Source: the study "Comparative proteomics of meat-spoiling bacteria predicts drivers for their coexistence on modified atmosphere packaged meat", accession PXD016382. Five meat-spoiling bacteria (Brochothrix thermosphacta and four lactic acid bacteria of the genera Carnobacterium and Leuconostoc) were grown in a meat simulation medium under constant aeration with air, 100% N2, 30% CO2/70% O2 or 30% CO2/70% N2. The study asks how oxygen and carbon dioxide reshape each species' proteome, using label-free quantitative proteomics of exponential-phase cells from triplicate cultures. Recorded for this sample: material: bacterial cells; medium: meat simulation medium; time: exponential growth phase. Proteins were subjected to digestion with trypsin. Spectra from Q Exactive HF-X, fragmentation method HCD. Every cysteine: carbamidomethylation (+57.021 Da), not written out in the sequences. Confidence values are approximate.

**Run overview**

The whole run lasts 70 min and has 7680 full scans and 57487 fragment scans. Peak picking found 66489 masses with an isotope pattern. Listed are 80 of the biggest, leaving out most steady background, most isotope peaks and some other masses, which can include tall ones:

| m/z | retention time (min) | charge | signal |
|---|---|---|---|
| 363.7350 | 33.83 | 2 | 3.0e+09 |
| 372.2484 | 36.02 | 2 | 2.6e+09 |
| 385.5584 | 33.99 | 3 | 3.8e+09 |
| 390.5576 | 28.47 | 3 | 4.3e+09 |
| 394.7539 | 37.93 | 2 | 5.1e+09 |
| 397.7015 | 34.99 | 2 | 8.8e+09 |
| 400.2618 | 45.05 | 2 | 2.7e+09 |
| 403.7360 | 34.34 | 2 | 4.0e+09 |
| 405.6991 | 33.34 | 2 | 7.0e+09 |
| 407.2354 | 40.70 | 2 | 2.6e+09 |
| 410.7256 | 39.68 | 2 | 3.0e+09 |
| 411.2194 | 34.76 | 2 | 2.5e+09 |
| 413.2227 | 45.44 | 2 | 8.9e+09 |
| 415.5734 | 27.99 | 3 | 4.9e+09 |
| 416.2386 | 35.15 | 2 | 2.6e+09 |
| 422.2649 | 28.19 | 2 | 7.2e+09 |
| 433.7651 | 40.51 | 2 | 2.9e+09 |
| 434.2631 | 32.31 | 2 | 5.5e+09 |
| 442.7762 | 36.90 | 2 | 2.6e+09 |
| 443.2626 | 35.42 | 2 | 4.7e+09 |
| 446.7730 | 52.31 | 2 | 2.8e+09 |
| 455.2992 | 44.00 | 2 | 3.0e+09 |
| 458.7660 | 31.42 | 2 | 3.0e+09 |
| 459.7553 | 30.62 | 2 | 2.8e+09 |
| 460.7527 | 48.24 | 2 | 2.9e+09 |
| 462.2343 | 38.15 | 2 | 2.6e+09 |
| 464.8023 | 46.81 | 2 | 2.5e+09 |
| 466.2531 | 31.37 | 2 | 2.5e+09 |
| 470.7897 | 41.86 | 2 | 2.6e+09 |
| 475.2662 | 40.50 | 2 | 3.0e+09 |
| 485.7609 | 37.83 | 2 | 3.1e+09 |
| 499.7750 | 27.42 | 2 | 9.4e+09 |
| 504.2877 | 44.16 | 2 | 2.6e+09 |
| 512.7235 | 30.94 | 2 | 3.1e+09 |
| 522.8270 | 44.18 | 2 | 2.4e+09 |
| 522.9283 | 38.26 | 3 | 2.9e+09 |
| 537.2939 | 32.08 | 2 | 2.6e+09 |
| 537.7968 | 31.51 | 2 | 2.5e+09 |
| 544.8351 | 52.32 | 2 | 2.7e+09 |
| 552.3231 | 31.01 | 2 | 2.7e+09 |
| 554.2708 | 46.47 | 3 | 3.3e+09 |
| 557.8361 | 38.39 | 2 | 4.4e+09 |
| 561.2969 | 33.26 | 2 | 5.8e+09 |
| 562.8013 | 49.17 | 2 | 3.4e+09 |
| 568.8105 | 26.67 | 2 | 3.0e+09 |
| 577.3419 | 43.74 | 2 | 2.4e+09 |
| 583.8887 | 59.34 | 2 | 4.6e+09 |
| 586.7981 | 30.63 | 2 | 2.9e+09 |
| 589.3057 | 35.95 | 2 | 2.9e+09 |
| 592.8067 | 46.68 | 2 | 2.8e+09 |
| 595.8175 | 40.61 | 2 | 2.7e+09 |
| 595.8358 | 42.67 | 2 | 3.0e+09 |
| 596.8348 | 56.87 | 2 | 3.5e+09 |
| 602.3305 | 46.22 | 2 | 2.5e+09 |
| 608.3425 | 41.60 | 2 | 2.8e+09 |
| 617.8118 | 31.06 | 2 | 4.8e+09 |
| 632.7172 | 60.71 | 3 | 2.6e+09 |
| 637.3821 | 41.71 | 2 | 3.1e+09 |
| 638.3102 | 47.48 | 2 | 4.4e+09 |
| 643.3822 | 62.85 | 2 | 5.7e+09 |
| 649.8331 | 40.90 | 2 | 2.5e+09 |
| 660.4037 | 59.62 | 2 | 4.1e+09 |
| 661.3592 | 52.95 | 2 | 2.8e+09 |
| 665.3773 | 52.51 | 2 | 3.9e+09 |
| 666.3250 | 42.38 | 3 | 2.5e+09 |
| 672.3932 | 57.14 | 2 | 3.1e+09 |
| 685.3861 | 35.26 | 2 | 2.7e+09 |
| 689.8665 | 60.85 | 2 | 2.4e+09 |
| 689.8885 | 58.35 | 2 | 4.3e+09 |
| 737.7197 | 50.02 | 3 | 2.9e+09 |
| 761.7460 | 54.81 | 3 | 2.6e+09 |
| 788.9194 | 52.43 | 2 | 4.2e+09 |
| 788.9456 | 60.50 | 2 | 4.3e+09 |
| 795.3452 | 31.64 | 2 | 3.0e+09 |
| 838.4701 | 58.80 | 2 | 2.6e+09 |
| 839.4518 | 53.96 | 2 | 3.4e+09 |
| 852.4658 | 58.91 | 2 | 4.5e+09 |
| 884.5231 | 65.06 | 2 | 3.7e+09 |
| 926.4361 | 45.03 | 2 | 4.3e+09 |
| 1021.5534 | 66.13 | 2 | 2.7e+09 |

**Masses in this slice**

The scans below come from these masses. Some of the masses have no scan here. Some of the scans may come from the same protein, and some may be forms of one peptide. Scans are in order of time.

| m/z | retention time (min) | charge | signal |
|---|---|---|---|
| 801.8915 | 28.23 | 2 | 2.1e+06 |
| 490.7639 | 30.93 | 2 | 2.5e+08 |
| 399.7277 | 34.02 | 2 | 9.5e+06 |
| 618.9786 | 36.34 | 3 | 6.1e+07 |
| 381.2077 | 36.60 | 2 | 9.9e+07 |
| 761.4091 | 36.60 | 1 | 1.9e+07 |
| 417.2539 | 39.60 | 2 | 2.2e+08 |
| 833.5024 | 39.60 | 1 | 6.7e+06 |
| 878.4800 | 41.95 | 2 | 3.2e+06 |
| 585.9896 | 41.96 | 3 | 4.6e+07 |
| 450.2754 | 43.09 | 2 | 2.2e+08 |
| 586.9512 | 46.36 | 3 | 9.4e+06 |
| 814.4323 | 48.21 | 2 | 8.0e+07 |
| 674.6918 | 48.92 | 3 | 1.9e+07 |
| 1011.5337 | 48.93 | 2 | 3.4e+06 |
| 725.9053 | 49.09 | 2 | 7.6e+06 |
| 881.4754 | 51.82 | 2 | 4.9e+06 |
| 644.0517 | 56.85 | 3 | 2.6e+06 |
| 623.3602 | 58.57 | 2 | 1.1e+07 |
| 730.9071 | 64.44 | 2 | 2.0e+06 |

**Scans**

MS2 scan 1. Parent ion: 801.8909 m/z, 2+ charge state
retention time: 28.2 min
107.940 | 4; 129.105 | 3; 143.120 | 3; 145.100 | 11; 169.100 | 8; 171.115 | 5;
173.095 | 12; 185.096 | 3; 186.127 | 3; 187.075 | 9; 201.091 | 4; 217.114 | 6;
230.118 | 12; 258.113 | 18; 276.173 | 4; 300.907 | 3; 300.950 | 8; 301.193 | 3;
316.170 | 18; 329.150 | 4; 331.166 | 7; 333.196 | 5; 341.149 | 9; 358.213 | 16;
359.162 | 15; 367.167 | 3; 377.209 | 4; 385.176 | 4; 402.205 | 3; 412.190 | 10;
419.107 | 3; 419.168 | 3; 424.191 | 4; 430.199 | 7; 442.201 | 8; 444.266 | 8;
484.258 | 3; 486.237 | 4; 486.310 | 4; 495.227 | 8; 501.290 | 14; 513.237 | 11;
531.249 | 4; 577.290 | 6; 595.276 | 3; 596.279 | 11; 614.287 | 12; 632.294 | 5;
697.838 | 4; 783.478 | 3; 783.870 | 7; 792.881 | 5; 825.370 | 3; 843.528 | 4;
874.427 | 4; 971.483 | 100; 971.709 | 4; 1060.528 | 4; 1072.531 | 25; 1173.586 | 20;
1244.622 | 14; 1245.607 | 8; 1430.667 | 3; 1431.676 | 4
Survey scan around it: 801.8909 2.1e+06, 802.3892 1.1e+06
Proposed peptide: TAGEATTPAPEAETEK
Estimated confidence: 0.99
From: Dihydrolipoamide acetyltransferase component of pyruvate dehydrogenase complex (CNY62_01960, A0A1D2L7B2)
What each peak is:
971.483,y9
1072.531,y10
1173.586,y11
258.113,internal-AGE
359.162,b4
1244.622,y12
614.287,b7-H2O
173.095,b2
230.118,b3
513.237,b6-H2O
145.100,a2
412.190,b5-H2O
187.075,internal-GE
341.149,b4-H2O
169.100,internal-PA
331.166,a4
430.199,b5
577.290,y5
792.881,precursor-H2O^2+
632.294,b7
377.209,y3
531.249,b6
329.150,internal-AGEA
201.091,internal-EA
874.427,y8
129.105,y1-H2O
402.205,a5

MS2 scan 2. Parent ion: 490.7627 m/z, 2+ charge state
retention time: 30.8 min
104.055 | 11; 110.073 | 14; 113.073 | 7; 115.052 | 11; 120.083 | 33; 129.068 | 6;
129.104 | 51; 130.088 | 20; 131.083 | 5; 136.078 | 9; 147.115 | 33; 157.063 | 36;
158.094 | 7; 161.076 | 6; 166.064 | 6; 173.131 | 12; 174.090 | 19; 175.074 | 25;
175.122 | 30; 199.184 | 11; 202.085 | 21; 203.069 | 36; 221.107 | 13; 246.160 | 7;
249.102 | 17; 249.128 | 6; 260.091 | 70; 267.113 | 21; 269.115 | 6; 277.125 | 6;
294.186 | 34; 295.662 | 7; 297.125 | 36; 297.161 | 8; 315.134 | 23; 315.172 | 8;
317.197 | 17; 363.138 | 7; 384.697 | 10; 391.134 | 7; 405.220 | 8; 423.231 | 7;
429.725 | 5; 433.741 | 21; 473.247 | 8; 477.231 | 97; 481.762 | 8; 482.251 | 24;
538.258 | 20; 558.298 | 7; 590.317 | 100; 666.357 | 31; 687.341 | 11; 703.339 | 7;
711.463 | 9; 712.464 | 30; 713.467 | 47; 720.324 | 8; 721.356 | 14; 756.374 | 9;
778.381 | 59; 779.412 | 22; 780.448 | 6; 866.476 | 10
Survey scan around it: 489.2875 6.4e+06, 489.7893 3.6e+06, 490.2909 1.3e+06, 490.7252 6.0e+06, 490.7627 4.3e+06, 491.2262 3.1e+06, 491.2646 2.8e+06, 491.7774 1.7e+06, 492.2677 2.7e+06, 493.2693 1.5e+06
Proposed peptide: NSIKDEFK
Estimated confidence: 0.99
From: Dihydrolipoamide acetyltransferase component of pyruvate dehydrogenase complex (CNY62_01960, A0A1D2L7B2)
What each peak is:
129.104,y1-H2O
294.186,y2
147.115,y1
120.083,imm(F)
666.357,y5
482.251,precursor-NH3^2+
202.085,b2
433.741,y7^2+
130.088,y1-NH3
538.258,y4
174.090,a2
687.341,b6
866.476,y7
405.220,y3-H2O
297.161,b3-H2O
315.172,b3
481.762,precursor-H2O^2+
423.231,y3
558.298,b5

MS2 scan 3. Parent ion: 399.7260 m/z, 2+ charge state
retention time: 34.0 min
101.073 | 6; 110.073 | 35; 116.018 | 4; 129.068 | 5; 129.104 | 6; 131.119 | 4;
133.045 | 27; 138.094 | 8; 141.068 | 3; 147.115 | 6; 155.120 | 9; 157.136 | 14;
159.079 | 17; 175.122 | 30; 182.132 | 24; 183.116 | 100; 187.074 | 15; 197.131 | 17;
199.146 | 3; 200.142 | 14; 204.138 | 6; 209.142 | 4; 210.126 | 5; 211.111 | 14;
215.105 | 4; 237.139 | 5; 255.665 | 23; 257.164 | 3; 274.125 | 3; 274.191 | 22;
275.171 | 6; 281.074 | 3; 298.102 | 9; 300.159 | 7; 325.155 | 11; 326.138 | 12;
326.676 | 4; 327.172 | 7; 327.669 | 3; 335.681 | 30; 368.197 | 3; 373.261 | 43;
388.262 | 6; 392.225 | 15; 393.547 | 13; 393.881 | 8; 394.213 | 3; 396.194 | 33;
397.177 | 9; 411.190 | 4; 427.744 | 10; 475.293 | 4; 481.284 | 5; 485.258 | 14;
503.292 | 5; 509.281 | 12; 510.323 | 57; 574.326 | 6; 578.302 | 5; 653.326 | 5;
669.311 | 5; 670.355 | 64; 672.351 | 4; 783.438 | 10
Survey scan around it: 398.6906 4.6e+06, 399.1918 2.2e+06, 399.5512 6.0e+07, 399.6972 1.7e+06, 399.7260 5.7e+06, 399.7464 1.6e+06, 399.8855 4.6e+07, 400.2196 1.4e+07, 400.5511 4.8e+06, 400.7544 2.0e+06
Proposed peptide: [Glu->pyro-Glu]-EIADLAGK
Estimated confidence: 0.40
From: Dihydrolipoamide acetyltransferase component of pyruvate dehydrogenase complex (CNY62_01960, A0A1D2L7B2), if the peptide is right
What each peak is:
197.131,a2
275.171,y3
147.115,y1
388.262,y4
574.326,y6
204.138,y2
129.104,y1-H2O
503.292,y5
411.190,b4
257.164,y3-H2O

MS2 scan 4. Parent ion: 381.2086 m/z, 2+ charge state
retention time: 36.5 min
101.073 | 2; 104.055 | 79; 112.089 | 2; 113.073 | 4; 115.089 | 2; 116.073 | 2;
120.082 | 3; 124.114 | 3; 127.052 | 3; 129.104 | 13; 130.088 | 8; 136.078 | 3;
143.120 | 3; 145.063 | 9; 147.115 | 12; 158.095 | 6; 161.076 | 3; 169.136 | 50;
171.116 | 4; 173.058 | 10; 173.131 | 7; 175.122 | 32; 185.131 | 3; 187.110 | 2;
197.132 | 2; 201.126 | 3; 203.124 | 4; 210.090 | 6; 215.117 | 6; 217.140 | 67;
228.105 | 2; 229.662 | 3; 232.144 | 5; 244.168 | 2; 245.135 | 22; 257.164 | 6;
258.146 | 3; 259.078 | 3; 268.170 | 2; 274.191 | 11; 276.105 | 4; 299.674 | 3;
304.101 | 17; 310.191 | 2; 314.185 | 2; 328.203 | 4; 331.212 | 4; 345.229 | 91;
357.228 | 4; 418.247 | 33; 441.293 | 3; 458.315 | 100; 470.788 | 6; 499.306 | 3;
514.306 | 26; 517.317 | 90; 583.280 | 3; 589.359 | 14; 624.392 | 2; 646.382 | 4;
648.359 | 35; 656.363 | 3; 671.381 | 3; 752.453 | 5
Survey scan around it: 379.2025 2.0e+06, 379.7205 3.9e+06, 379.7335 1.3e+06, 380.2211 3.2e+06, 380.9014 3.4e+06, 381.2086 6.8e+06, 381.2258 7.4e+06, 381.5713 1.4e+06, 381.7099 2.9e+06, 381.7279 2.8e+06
Proposed peptide: DGMIAVR
Estimated confidence: 0.99
From: Dihydrolipoamide acetyltransferase component of pyruvate dehydrogenase complex (CNY62_01960, A0A1D2L7B2)
What each peak is:
458.315,y4
345.229,y3
104.055,imm(M)
217.140,internal-MI-CO
175.122,y1
245.135,internal-MI
304.101,b3
589.359,y5
274.191,y2
173.058,b2
145.063,a2
257.164,y2-NH3
158.095,y1-NH3
328.203,y3-NH3
646.382,y6
276.105,a3
171.116,internal-AV
229.662,y4^2+
185.131,internal-IA
143.120,internal-AV-CO
441.293,y4-NH3
112.089,imm(R-NH3)

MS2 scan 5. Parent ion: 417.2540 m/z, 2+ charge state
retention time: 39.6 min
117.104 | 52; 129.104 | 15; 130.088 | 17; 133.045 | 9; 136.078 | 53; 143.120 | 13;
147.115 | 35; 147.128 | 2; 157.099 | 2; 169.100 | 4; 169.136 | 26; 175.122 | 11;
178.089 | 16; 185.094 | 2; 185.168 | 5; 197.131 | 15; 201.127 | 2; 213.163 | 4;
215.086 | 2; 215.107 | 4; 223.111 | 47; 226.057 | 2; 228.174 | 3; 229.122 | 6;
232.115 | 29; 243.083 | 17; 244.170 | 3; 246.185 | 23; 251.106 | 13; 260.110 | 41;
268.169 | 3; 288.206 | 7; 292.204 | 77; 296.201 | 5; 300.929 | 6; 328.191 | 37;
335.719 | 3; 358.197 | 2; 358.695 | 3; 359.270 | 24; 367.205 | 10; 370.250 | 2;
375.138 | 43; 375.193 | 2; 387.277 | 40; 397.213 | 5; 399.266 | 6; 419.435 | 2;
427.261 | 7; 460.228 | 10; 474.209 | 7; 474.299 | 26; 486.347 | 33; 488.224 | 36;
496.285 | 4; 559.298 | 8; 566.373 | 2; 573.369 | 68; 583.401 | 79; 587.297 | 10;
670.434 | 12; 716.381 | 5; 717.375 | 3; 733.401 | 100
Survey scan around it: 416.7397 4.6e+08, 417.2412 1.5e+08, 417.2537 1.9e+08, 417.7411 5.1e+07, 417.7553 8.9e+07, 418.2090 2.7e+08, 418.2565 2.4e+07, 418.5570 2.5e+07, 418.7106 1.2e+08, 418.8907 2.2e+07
Proposed peptide: YSPVVLR
Estimated confidence: 0.99
From: Dihydrolipoamide acetyltransferase component of pyruvate dehydrogenase complex (CNY62_01960, A0A1D2L7B2)
What each peak is:
583.401,y5
292.204,y5^2+
136.078,imm(Y)
223.111,a2
387.277,y3
486.347,y4
251.106,b2
670.434,y6
175.122,y1
288.206,y2
296.201,internal-PVV
335.719,y6^2+
566.373,y5-NH3
370.250,y3-NH3
Apparently also in the isolation window: VCVDLVK (2+, m/z 416.74): y1 147.115, y2 246.185, b2 260.110, y3 359.270, b4 474.209, y4 474.299, y5 573.369, b5 587.297, y6 733.401

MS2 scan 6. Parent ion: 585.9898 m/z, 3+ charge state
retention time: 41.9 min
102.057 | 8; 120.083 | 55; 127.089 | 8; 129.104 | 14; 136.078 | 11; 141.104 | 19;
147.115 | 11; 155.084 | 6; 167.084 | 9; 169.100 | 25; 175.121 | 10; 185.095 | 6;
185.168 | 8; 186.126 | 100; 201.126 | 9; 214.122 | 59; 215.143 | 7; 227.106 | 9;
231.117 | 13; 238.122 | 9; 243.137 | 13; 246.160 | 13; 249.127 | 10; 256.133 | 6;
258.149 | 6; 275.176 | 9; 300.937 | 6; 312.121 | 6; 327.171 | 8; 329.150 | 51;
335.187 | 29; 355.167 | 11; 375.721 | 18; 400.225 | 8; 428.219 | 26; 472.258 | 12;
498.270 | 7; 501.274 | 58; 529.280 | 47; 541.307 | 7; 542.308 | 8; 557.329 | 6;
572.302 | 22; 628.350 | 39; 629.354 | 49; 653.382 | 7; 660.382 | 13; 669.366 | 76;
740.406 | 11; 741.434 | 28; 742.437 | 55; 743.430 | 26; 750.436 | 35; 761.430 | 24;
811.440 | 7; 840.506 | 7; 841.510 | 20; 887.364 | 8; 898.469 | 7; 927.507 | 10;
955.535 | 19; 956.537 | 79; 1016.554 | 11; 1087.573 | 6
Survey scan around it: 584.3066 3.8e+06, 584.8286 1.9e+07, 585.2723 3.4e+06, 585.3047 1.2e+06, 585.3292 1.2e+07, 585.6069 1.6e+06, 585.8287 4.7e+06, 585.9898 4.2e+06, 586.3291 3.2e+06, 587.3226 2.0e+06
Proposed peptide: KDVLGFTPSAAPAPEQK
Estimated confidence: 0.99
From: Dihydrolipoamide acetyltransferase component of pyruvate dehydrogenase complex (CNY62_01960, A0A1D2L7B2)
What each peak is:
669.366,y6
501.274,y4
120.083,imm(F)
628.350,b13^2+
335.187,y6^2+
761.430,b7
129.104,y1-H2O
660.382,b6
740.406,y7
355.167,internal-PEQ
1016.554,b10
147.115,y1
927.507,b9-H2O
227.106,b2-NH3
238.122,internal-PSA-H2O
275.176,y2
327.171,internal-PSAA
102.057,imm(E)
898.469,y9
811.440,y8
498.270,y10^2+
258.149,y2-NH3
256.133,internal-PSA
Apparently also in the isolation window: NVDVIVGPEAR (2+, m/z 584.83): y1 175.121, b2 214.122, y2 246.160, b3 329.150, b4 428.219, y4 472.258, y5 529.280, b5 541.307, y7 741.434, y8 840.506, y9 955.535

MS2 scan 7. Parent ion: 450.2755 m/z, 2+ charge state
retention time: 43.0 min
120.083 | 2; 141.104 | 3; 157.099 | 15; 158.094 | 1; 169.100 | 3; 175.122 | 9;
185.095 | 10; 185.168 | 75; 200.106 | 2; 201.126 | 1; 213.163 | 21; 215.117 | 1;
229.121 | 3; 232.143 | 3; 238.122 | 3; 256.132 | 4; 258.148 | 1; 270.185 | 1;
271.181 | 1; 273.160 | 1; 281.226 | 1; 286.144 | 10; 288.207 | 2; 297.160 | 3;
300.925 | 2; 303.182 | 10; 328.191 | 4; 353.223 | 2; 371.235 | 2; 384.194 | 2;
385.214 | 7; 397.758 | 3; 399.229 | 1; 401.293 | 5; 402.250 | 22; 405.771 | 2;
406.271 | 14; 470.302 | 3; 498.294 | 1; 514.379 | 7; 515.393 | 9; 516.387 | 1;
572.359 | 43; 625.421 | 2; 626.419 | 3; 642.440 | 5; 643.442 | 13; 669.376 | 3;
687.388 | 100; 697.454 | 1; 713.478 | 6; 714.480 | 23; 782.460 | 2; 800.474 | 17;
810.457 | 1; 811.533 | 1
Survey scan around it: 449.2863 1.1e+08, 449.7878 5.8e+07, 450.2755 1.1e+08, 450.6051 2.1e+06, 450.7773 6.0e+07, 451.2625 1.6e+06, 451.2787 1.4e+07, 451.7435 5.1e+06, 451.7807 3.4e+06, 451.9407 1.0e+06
Proposed peptide: VLDGLVAGR
Estimated confidence: 0.99
From: Dihydrolipoamide acetyltransferase component of pyruvate dehydrogenase complex (CNY62_01960, A0A1D2L7B2)
What each peak is:
687.388,y7
185.168,a2
572.359,y6
402.250,y4
213.163,b2
800.474,y8
303.182,y3
286.144,internal-LDG
175.122,y1
385.214,b4
328.191,b3
229.121,internal-LD
669.376,y7-H2O
232.143,y2
782.460,y8-H2O
201.126,internal-LD-CO
399.229,internal-LDGL
270.185,internal-GLV
158.094,y1-NH3
215.117,y2-NH3
Apparently also in the isolation window: SPAQIILR (2+, m/z 449.29): b2 185.095, b3 256.132, y2 288.207, b4 384.194, y3 401.293, y4 514.379, y5 642.440, y6 713.478

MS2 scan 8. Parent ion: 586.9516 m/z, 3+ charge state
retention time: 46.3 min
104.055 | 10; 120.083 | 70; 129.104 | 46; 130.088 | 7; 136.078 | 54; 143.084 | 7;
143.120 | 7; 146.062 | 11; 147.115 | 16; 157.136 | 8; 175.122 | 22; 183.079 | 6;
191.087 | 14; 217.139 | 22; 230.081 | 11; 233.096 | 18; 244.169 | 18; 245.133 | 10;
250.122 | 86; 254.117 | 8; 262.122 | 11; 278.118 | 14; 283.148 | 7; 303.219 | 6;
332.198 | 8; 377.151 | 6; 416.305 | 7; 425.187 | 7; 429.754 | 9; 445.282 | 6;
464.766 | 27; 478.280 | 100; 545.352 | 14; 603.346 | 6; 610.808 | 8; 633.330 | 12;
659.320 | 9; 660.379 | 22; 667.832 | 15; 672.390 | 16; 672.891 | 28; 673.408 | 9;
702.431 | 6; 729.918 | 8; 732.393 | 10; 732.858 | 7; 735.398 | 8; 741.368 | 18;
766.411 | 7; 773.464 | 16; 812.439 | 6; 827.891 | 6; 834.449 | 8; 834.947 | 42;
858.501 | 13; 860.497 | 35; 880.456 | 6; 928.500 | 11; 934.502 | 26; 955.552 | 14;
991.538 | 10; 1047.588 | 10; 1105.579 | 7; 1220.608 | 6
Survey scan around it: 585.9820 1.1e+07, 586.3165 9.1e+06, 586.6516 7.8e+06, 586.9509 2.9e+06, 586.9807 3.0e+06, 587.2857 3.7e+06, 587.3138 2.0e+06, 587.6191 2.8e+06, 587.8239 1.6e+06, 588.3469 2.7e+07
Proposed peptide: NYFNDNMSLDEIKR
Estimated confidence: 0.99
From: Global transcriptional regulator Spx (spxA, A0A1D2L8A5)
What each peak is:
250.122,a2
120.083,imm(F)
136.078,imm(Y)
860.497,y7
175.122,y1
660.379,y5
741.368,y12^2+
773.464,y6
667.832,y11^2+
278.118,b2
545.352,y4
991.538,y8
104.055,imm(M)
659.320,y11-NH3^2+
610.808,y10^2+
1105.579,y9
425.187,b3
732.858,y12-NH3^2+
416.305,y3
303.219,y2
1220.608,y10
377.151,internal-FND

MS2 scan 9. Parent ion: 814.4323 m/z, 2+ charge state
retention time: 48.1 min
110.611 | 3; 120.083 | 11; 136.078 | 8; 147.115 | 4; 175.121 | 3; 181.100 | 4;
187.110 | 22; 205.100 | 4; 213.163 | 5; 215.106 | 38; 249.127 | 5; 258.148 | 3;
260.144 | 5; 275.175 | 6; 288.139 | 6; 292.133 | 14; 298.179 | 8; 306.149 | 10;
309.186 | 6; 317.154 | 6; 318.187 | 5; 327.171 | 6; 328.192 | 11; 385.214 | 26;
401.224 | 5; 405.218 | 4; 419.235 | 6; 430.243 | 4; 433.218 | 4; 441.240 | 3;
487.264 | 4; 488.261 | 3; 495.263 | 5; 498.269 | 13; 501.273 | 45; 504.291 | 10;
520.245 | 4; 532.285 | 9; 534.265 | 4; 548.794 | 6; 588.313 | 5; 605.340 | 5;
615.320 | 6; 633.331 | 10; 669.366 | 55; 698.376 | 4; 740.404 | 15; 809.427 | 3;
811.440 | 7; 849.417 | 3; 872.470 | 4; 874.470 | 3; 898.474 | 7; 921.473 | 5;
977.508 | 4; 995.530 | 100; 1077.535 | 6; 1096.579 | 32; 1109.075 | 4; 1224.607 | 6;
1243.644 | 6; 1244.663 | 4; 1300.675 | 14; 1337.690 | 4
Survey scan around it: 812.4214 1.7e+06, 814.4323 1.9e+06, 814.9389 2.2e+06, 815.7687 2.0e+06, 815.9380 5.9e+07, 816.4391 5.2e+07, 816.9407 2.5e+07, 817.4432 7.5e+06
Against scan 6, the neutral mass is about 128.10 Da lighter. Recurring here: that scan's y1, y2, y4, y6, y7, y8, y9 and y10^2+. Shifted by that mass: scan 6's b6 to 532.285 (b5 here), b7 to 633.331 (b6 here).
Proposed peptide: DVLGFTPSAAPAPEQK
Estimated confidence: 0.99
From: Dihydrolipoamide acetyltransferase component of pyruvate dehydrogenase complex (CNY62_01960, A0A1D2L7B2)
What each peak is:
995.530,y10
669.366,y6
501.273,y4
215.106,b2
1096.579,y11
385.214,b4
187.110,a2
740.404,y7
1300.675,y13
498.269,y10^2+
328.192,b3
120.083,imm(F)
633.331,b6
306.149,internal-GFT
504.291,a5
532.285,b5
811.440,y8
898.474,y9
275.175,y2
419.235,internal-LGFT
1243.644,y12
615.320,b6-H2O
327.171,internal-PSAA
288.139,internal-GFT-H2O
548.794,y11^2+
605.340,a6
318.187,internal-LGF
249.127,internal-FT
495.263,internal-PSAAPA
213.163,internal-VL
433.218,internal-FTPS
147.115,y1
698.376,y14-H2O^2+
205.100,internal-GF
258.148,y2-NH3

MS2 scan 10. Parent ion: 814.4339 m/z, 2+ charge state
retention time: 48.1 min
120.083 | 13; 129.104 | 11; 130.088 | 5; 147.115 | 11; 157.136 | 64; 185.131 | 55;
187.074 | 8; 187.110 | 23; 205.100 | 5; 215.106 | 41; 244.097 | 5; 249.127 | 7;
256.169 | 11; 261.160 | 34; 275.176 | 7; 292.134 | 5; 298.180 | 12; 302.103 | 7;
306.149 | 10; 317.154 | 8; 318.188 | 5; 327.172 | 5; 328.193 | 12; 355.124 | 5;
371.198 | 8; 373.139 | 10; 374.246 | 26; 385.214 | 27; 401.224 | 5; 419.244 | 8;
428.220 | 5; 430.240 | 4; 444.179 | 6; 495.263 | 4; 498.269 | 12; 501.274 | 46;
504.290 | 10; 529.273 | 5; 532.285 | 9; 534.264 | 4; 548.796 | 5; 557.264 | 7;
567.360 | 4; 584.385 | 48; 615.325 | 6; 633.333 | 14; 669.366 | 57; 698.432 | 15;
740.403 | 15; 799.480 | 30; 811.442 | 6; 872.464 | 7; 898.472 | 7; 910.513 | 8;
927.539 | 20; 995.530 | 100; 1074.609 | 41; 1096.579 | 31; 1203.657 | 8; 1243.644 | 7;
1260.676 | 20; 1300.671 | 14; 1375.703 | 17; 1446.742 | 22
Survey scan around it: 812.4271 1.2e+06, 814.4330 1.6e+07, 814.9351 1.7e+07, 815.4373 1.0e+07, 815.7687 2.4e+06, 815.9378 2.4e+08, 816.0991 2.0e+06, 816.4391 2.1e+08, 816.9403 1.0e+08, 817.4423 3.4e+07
The same precursor as scan 9 and at about the same time. Recurring here: that scan's y8, y9, y10, y10^2+, y11, y11^2+, y12 and y13.
Proposed peptide: DVLGFTPSAAPAPEQK
Estimated confidence: 0.99
From: Dihydrolipoamide acetyltransferase component of pyruvate dehydrogenase complex (CNY62_01960, A0A1D2L7B2)
What each peak is:
995.530,y10
669.366,y6
501.274,y4
215.106,b2
1096.579,y11
385.214,b4
187.110,a2
740.403,y7
1300.671,y13
633.333,b6
120.083,imm(F)
328.193,b3
498.269,y10^2+
147.115,y1
129.104,y1-H2O
306.149,internal-GFT
504.290,a5
532.285,b5
898.472,y9
1243.644,y12
249.127,internal-FT
275.176,y2
811.442,y8
615.325,b6-H2O
548.796,y11^2+
205.100,internal-GF
318.188,internal-LGF
130.088,y1-NH3
327.172,internal-PSAA
495.263,internal-PSAAPA

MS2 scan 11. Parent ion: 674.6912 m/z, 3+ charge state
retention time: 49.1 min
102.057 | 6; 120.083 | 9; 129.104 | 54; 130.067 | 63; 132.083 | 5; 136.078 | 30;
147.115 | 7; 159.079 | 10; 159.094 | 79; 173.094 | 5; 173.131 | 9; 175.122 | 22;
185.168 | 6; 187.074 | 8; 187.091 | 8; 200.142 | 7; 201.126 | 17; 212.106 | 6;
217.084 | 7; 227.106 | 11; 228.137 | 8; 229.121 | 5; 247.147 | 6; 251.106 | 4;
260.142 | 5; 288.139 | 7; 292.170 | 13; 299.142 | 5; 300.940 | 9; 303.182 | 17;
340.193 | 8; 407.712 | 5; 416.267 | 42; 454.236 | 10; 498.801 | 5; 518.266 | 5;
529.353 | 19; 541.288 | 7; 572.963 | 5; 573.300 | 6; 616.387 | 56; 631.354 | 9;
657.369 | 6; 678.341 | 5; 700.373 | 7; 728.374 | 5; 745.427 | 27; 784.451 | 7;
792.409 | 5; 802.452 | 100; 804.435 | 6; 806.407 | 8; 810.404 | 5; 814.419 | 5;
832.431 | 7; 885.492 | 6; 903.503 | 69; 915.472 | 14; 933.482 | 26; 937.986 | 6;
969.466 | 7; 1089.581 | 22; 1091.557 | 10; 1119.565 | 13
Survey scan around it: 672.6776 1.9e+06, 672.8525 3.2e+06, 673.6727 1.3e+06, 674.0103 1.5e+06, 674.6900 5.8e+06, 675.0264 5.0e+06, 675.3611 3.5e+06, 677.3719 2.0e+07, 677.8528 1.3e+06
Proposed peptide: KYPELNSTWTGESIIQR
Estimated confidence: 0.99
From: Dihydrolipoamide acetyltransferase component of pyruvate dehydrogenase complex (CNY62_01960, A0A1D2L7B2)
What each peak is:
802.452,y7
159.094,imm(W)
903.503,y8
616.387,y5
416.267,y3
136.078,imm(Y)
745.427,y6
933.482,b8
175.122,y1
1089.581,y9
529.353,y4
201.126,internal-SI
303.182,y2
915.472,b8-H2O
1119.565,b9
292.170,b2
227.106,internal-PE
454.236,internal-PELN
159.079,internal-TG
631.354,b5
173.131,internal-SI-CO
228.137,internal-LN
340.193,internal-PEL
187.074,internal-GE
200.142,internal-LN-CO
288.139,internal-TW
832.431,b7
217.084,internal-ES
102.057,imm(E)
804.435,a7
885.492,y8-H2O
814.419,b7-H2O
518.266,b4
407.712,b7-H2O^2+
260.142,internal-TW-CO
728.374,b6-NH3

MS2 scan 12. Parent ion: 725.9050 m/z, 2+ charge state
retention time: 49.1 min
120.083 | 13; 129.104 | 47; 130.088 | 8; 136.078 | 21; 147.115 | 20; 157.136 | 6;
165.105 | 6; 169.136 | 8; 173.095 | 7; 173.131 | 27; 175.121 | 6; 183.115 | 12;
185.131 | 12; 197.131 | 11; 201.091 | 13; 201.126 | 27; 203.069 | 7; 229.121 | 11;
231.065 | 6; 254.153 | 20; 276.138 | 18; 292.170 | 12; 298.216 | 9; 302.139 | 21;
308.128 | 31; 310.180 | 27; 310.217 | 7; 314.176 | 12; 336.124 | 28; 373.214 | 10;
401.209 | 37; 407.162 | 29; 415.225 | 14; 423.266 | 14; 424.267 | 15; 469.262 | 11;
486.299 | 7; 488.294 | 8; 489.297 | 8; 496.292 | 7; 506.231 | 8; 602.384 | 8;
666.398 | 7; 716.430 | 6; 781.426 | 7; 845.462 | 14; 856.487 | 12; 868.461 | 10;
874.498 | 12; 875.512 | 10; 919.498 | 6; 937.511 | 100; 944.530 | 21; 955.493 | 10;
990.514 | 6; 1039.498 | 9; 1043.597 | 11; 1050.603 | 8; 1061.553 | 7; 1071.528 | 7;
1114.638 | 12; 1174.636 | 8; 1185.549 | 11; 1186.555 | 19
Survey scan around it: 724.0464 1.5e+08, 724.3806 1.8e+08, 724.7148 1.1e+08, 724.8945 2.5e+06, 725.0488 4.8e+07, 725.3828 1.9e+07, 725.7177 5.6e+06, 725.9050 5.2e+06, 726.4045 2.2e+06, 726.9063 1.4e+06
Proposed peptide: VTAEIPSSFTGTIK
Estimated confidence: 0.90
From: Dihydrolipoamide acetyltransferase component of pyruvate dehydrogenase complex (CNY62_01960, A0A1D2L7B2)
What each peak is:
937.511,y9
129.104,y1-H2O
401.209,b4
201.126,b2
173.131,a2
302.139,internal-TAE
147.115,y1
254.153,b3-H2O
415.225,internal-TAEI
120.083,imm(F)
314.176,internal-AEI
183.115,b2-H2O
469.262,y9^2+
373.214,a4
1050.603,y10
130.088,y1-NH3
666.398,y6
919.498,y9-H2O

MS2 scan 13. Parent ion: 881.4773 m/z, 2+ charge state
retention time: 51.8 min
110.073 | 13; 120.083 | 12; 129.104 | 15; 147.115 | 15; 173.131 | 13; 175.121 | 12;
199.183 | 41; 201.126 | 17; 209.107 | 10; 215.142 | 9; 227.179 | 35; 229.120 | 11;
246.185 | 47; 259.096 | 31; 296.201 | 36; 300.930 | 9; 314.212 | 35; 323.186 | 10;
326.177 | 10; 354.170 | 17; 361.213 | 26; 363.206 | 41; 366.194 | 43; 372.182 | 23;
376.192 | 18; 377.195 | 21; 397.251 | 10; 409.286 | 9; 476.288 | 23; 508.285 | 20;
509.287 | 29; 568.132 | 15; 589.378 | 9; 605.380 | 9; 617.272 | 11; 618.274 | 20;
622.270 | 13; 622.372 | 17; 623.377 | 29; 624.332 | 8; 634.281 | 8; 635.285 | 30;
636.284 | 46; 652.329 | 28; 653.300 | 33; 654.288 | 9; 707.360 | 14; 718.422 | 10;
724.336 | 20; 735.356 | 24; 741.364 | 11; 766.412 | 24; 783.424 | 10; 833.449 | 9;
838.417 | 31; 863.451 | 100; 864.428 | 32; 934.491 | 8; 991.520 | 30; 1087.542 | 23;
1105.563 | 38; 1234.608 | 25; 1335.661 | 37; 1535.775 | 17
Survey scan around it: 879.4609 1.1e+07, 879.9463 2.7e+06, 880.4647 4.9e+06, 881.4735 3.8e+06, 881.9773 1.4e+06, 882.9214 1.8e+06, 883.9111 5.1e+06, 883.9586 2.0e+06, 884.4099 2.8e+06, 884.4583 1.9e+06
Proposed peptide: ILSLTENGTDEIISTR
Estimated confidence: 0.99
From: Global transcriptional regulator Spx (spxA, A0A1D2L8A5)
What each peak is:
199.183,a2
363.206,y3
1105.563,y10
1335.661,y12
296.201,b3-H2O
227.179,b2
314.212,b3
991.520,y9
1234.608,y11
476.288,y4
1535.775,y14
175.121,y1
718.422,y6
589.378,y5
409.286,b4-H2O
833.449,y7
934.491,y8

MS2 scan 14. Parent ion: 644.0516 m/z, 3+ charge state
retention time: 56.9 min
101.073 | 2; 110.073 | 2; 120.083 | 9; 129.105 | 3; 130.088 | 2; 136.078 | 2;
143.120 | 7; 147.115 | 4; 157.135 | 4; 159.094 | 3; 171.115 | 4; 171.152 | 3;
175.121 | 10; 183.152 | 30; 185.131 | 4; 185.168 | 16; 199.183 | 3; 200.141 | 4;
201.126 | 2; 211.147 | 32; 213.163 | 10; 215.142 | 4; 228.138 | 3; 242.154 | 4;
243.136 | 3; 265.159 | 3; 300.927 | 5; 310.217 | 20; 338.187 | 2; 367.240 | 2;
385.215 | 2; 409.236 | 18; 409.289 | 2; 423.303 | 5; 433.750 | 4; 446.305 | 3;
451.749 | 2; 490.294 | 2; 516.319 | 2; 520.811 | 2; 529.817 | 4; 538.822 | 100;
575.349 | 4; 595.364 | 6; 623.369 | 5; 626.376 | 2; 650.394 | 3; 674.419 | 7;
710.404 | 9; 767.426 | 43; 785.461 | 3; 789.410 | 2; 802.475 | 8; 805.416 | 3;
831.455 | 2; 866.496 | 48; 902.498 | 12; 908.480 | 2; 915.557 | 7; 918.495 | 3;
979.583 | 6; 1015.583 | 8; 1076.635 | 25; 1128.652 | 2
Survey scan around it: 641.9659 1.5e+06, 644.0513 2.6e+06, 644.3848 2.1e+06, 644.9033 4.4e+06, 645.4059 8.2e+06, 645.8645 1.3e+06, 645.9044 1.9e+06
Proposed peptide: GIINHPQAAILQVESIVK
Estimated confidence: 0.90
From: Dihydrolipoamide acetyltransferase component of pyruvate dehydrogenase complex (CNY62_01960, A0A1D2L7B2)
What each peak is:
902.498,b9
1015.583,b10
802.475,y7
674.419,y6
143.120,a2
915.557,y8
147.115,y1
171.115,b2
215.142,y4-NH3^2+
575.349,y5
129.105,y1-H2O
785.461,y7-NH3
446.305,y4
110.073,imm(H)
831.455,b8
101.073,imm(Q)
1128.652,b11
451.749,b9^2+
130.088,y1-NH3

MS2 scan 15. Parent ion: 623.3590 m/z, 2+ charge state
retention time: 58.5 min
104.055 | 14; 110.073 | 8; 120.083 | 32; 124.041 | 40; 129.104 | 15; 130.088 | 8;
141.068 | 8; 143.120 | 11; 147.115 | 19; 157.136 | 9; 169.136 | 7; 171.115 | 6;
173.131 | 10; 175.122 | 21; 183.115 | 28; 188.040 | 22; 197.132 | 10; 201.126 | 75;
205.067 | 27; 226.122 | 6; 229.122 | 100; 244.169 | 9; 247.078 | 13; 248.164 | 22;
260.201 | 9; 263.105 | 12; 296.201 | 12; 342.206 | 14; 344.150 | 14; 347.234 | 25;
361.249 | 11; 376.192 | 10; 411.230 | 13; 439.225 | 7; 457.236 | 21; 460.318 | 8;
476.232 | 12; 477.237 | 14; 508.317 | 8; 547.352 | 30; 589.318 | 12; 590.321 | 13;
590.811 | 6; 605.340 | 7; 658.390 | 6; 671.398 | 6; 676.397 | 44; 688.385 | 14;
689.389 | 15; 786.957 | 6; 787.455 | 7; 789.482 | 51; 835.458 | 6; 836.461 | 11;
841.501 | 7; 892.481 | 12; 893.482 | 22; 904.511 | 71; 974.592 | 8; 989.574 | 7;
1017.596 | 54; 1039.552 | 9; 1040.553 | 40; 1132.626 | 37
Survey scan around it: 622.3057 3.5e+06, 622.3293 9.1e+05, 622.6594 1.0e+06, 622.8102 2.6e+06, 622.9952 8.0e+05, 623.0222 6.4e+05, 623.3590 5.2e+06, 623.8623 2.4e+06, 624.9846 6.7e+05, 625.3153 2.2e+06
Proposed peptide: LDLDLESLSLK
Estimated confidence: 0.99
From: Global transcriptional regulator Spx (spxA, A0A1D2L8A5)
What each peak is:
229.122,b2
201.126,a2
904.511,y8
1017.596,y9
789.482,y7
676.397,y6
1132.626,y10
547.352,y5
347.234,y3
457.236,b4
147.115,y1
129.104,y1-H2O
342.206,b3
344.150,internal-DLD
260.201,y2
130.088,y1-NH3
460.318,y4
439.225,b4-H2O
658.390,y6-H2O
Apparently also in the isolation window: GM[Oxidation]FGFVIWDR (2+, m/z 622.31): y1 175.122, b2 205.067, y3 476.232, y4 589.318, y5 688.385, y6 835.458, y7 892.481, y8 1039.552

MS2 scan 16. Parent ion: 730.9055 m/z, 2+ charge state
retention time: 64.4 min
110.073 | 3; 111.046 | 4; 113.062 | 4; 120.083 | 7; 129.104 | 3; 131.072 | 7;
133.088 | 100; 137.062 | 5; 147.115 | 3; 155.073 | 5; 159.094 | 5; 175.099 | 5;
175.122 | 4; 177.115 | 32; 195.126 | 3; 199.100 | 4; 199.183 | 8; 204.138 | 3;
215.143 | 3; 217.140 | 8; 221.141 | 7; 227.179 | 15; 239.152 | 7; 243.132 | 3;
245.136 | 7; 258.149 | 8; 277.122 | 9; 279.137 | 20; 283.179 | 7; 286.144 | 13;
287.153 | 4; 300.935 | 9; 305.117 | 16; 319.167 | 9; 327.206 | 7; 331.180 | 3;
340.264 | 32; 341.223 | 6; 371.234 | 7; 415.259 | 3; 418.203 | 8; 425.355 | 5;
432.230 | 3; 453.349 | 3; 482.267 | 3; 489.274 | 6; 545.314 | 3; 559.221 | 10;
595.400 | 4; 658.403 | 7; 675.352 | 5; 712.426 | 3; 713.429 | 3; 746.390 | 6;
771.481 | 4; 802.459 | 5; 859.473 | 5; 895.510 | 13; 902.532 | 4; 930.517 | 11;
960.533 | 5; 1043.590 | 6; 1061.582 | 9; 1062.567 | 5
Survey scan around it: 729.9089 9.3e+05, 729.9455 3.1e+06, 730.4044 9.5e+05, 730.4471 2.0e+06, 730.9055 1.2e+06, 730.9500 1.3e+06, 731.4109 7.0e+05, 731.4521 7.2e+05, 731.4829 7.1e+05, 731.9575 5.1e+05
Proposed peptide: GIDLTQVTGTGKGGR at M+1
Estimated confidence: 0.35
From: Dihydrolipoamide acetyltransferase component of pyruvate dehydrogenase complex (CNY62_01960, A0A1D2L7B2), if the peptide is right
What each peak is:
286.144,b3
1061.582,y11
258.149,a3
960.533,y10
175.122,y1
482.267,b5-H2O

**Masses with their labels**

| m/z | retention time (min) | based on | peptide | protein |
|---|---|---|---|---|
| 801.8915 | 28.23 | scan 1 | TAGEATTPAPEAETEK | Dihydrolipoamide acetyltransferase component of pyruvate dehydrogenase complex (A0A1D2L7B2) |
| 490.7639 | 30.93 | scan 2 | NSIKDEFK | Dihydrolipoamide acetyltransferase component of pyruvate dehydrogenase complex (A0A1D2L7B2) |
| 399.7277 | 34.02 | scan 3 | [Glu->pyro-Glu]-EIADLAGK (only a guess) | Dihydrolipoamide acetyltransferase component of pyruvate dehydrogenase complex (A0A1D2L7B2), if the peptide is right |
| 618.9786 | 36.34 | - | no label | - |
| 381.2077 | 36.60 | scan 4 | DGMIAVR | Dihydrolipoamide acetyltransferase component of pyruvate dehydrogenase complex (A0A1D2L7B2) |
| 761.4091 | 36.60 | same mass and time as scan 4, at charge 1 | DGMIAVR | Dihydrolipoamide acetyltransferase component of pyruvate dehydrogenase complex (A0A1D2L7B2) |
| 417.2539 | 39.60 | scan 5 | YSPVVLR | Dihydrolipoamide acetyltransferase component of pyruvate dehydrogenase complex (A0A1D2L7B2) |
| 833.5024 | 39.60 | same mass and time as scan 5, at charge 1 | YSPVVLR | Dihydrolipoamide acetyltransferase component of pyruvate dehydrogenase complex (A0A1D2L7B2) |
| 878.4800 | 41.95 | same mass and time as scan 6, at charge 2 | KDVLGFTPSAAPAPEQK | Dihydrolipoamide acetyltransferase component of pyruvate dehydrogenase complex (A0A1D2L7B2) |
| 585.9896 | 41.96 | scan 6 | KDVLGFTPSAAPAPEQK | Dihydrolipoamide acetyltransferase component of pyruvate dehydrogenase complex (A0A1D2L7B2) |
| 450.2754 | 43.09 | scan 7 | VLDGLVAGR | Dihydrolipoamide acetyltransferase component of pyruvate dehydrogenase complex (A0A1D2L7B2) |
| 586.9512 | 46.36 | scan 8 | NYFNDNMSLDEIKR | spxA |
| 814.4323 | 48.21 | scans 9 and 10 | DVLGFTPSAAPAPEQK | Dihydrolipoamide acetyltransferase component of pyruvate dehydrogenase complex (A0A1D2L7B2) |
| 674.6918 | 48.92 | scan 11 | KYPELNSTWTGESIIQR | Dihydrolipoamide acetyltransferase component of pyruvate dehydrogenase complex (A0A1D2L7B2) |
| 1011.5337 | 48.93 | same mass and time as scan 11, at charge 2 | KYPELNSTWTGESIIQR | Dihydrolipoamide acetyltransferase component of pyruvate dehydrogenase complex (A0A1D2L7B2) |
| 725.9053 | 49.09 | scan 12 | VTAEIPSSFTGTIK | Dihydrolipoamide acetyltransferase component of pyruvate dehydrogenase complex (A0A1D2L7B2) |
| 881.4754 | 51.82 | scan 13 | ILSLTENGTDEIISTR | spxA |
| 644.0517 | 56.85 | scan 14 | GIINHPQAAILQVESIVK | Dihydrolipoamide acetyltransferase component of pyruvate dehydrogenase complex (A0A1D2L7B2) |
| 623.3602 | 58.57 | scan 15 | LDLDLESLSLK | spxA |
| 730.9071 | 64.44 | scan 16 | GIDLTQVTGTGKGGR at M+1 (only a guess) | Dihydrolipoamide acetyltransferase component of pyruvate dehydrogenase complex (A0A1D2L7B2), if the peptide is right |

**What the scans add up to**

- Scans 1, 2, 4, 5, 6, 7, 9, 10, 11, 12 and 14: 10 peptides of Dihydrolipoamide acetyltransferase component of pyruvate dehydrogenase complex (CNY62_01960, A0A1D2L7B2). These scans cover residues 45-58, 79-94, 126-132, 156-172, 242-249, 272-288, 360-377, 383-389 and 402-410 of its 430 residues. Scans 3 and 16 may belong here too.
- Scans 8, 13 and 15: 3 peptides of Global transcriptional regulator Spx (spxA, A0A1D2L8A5). These scans cover residues 31-60 and 67-77 of its 135 residues.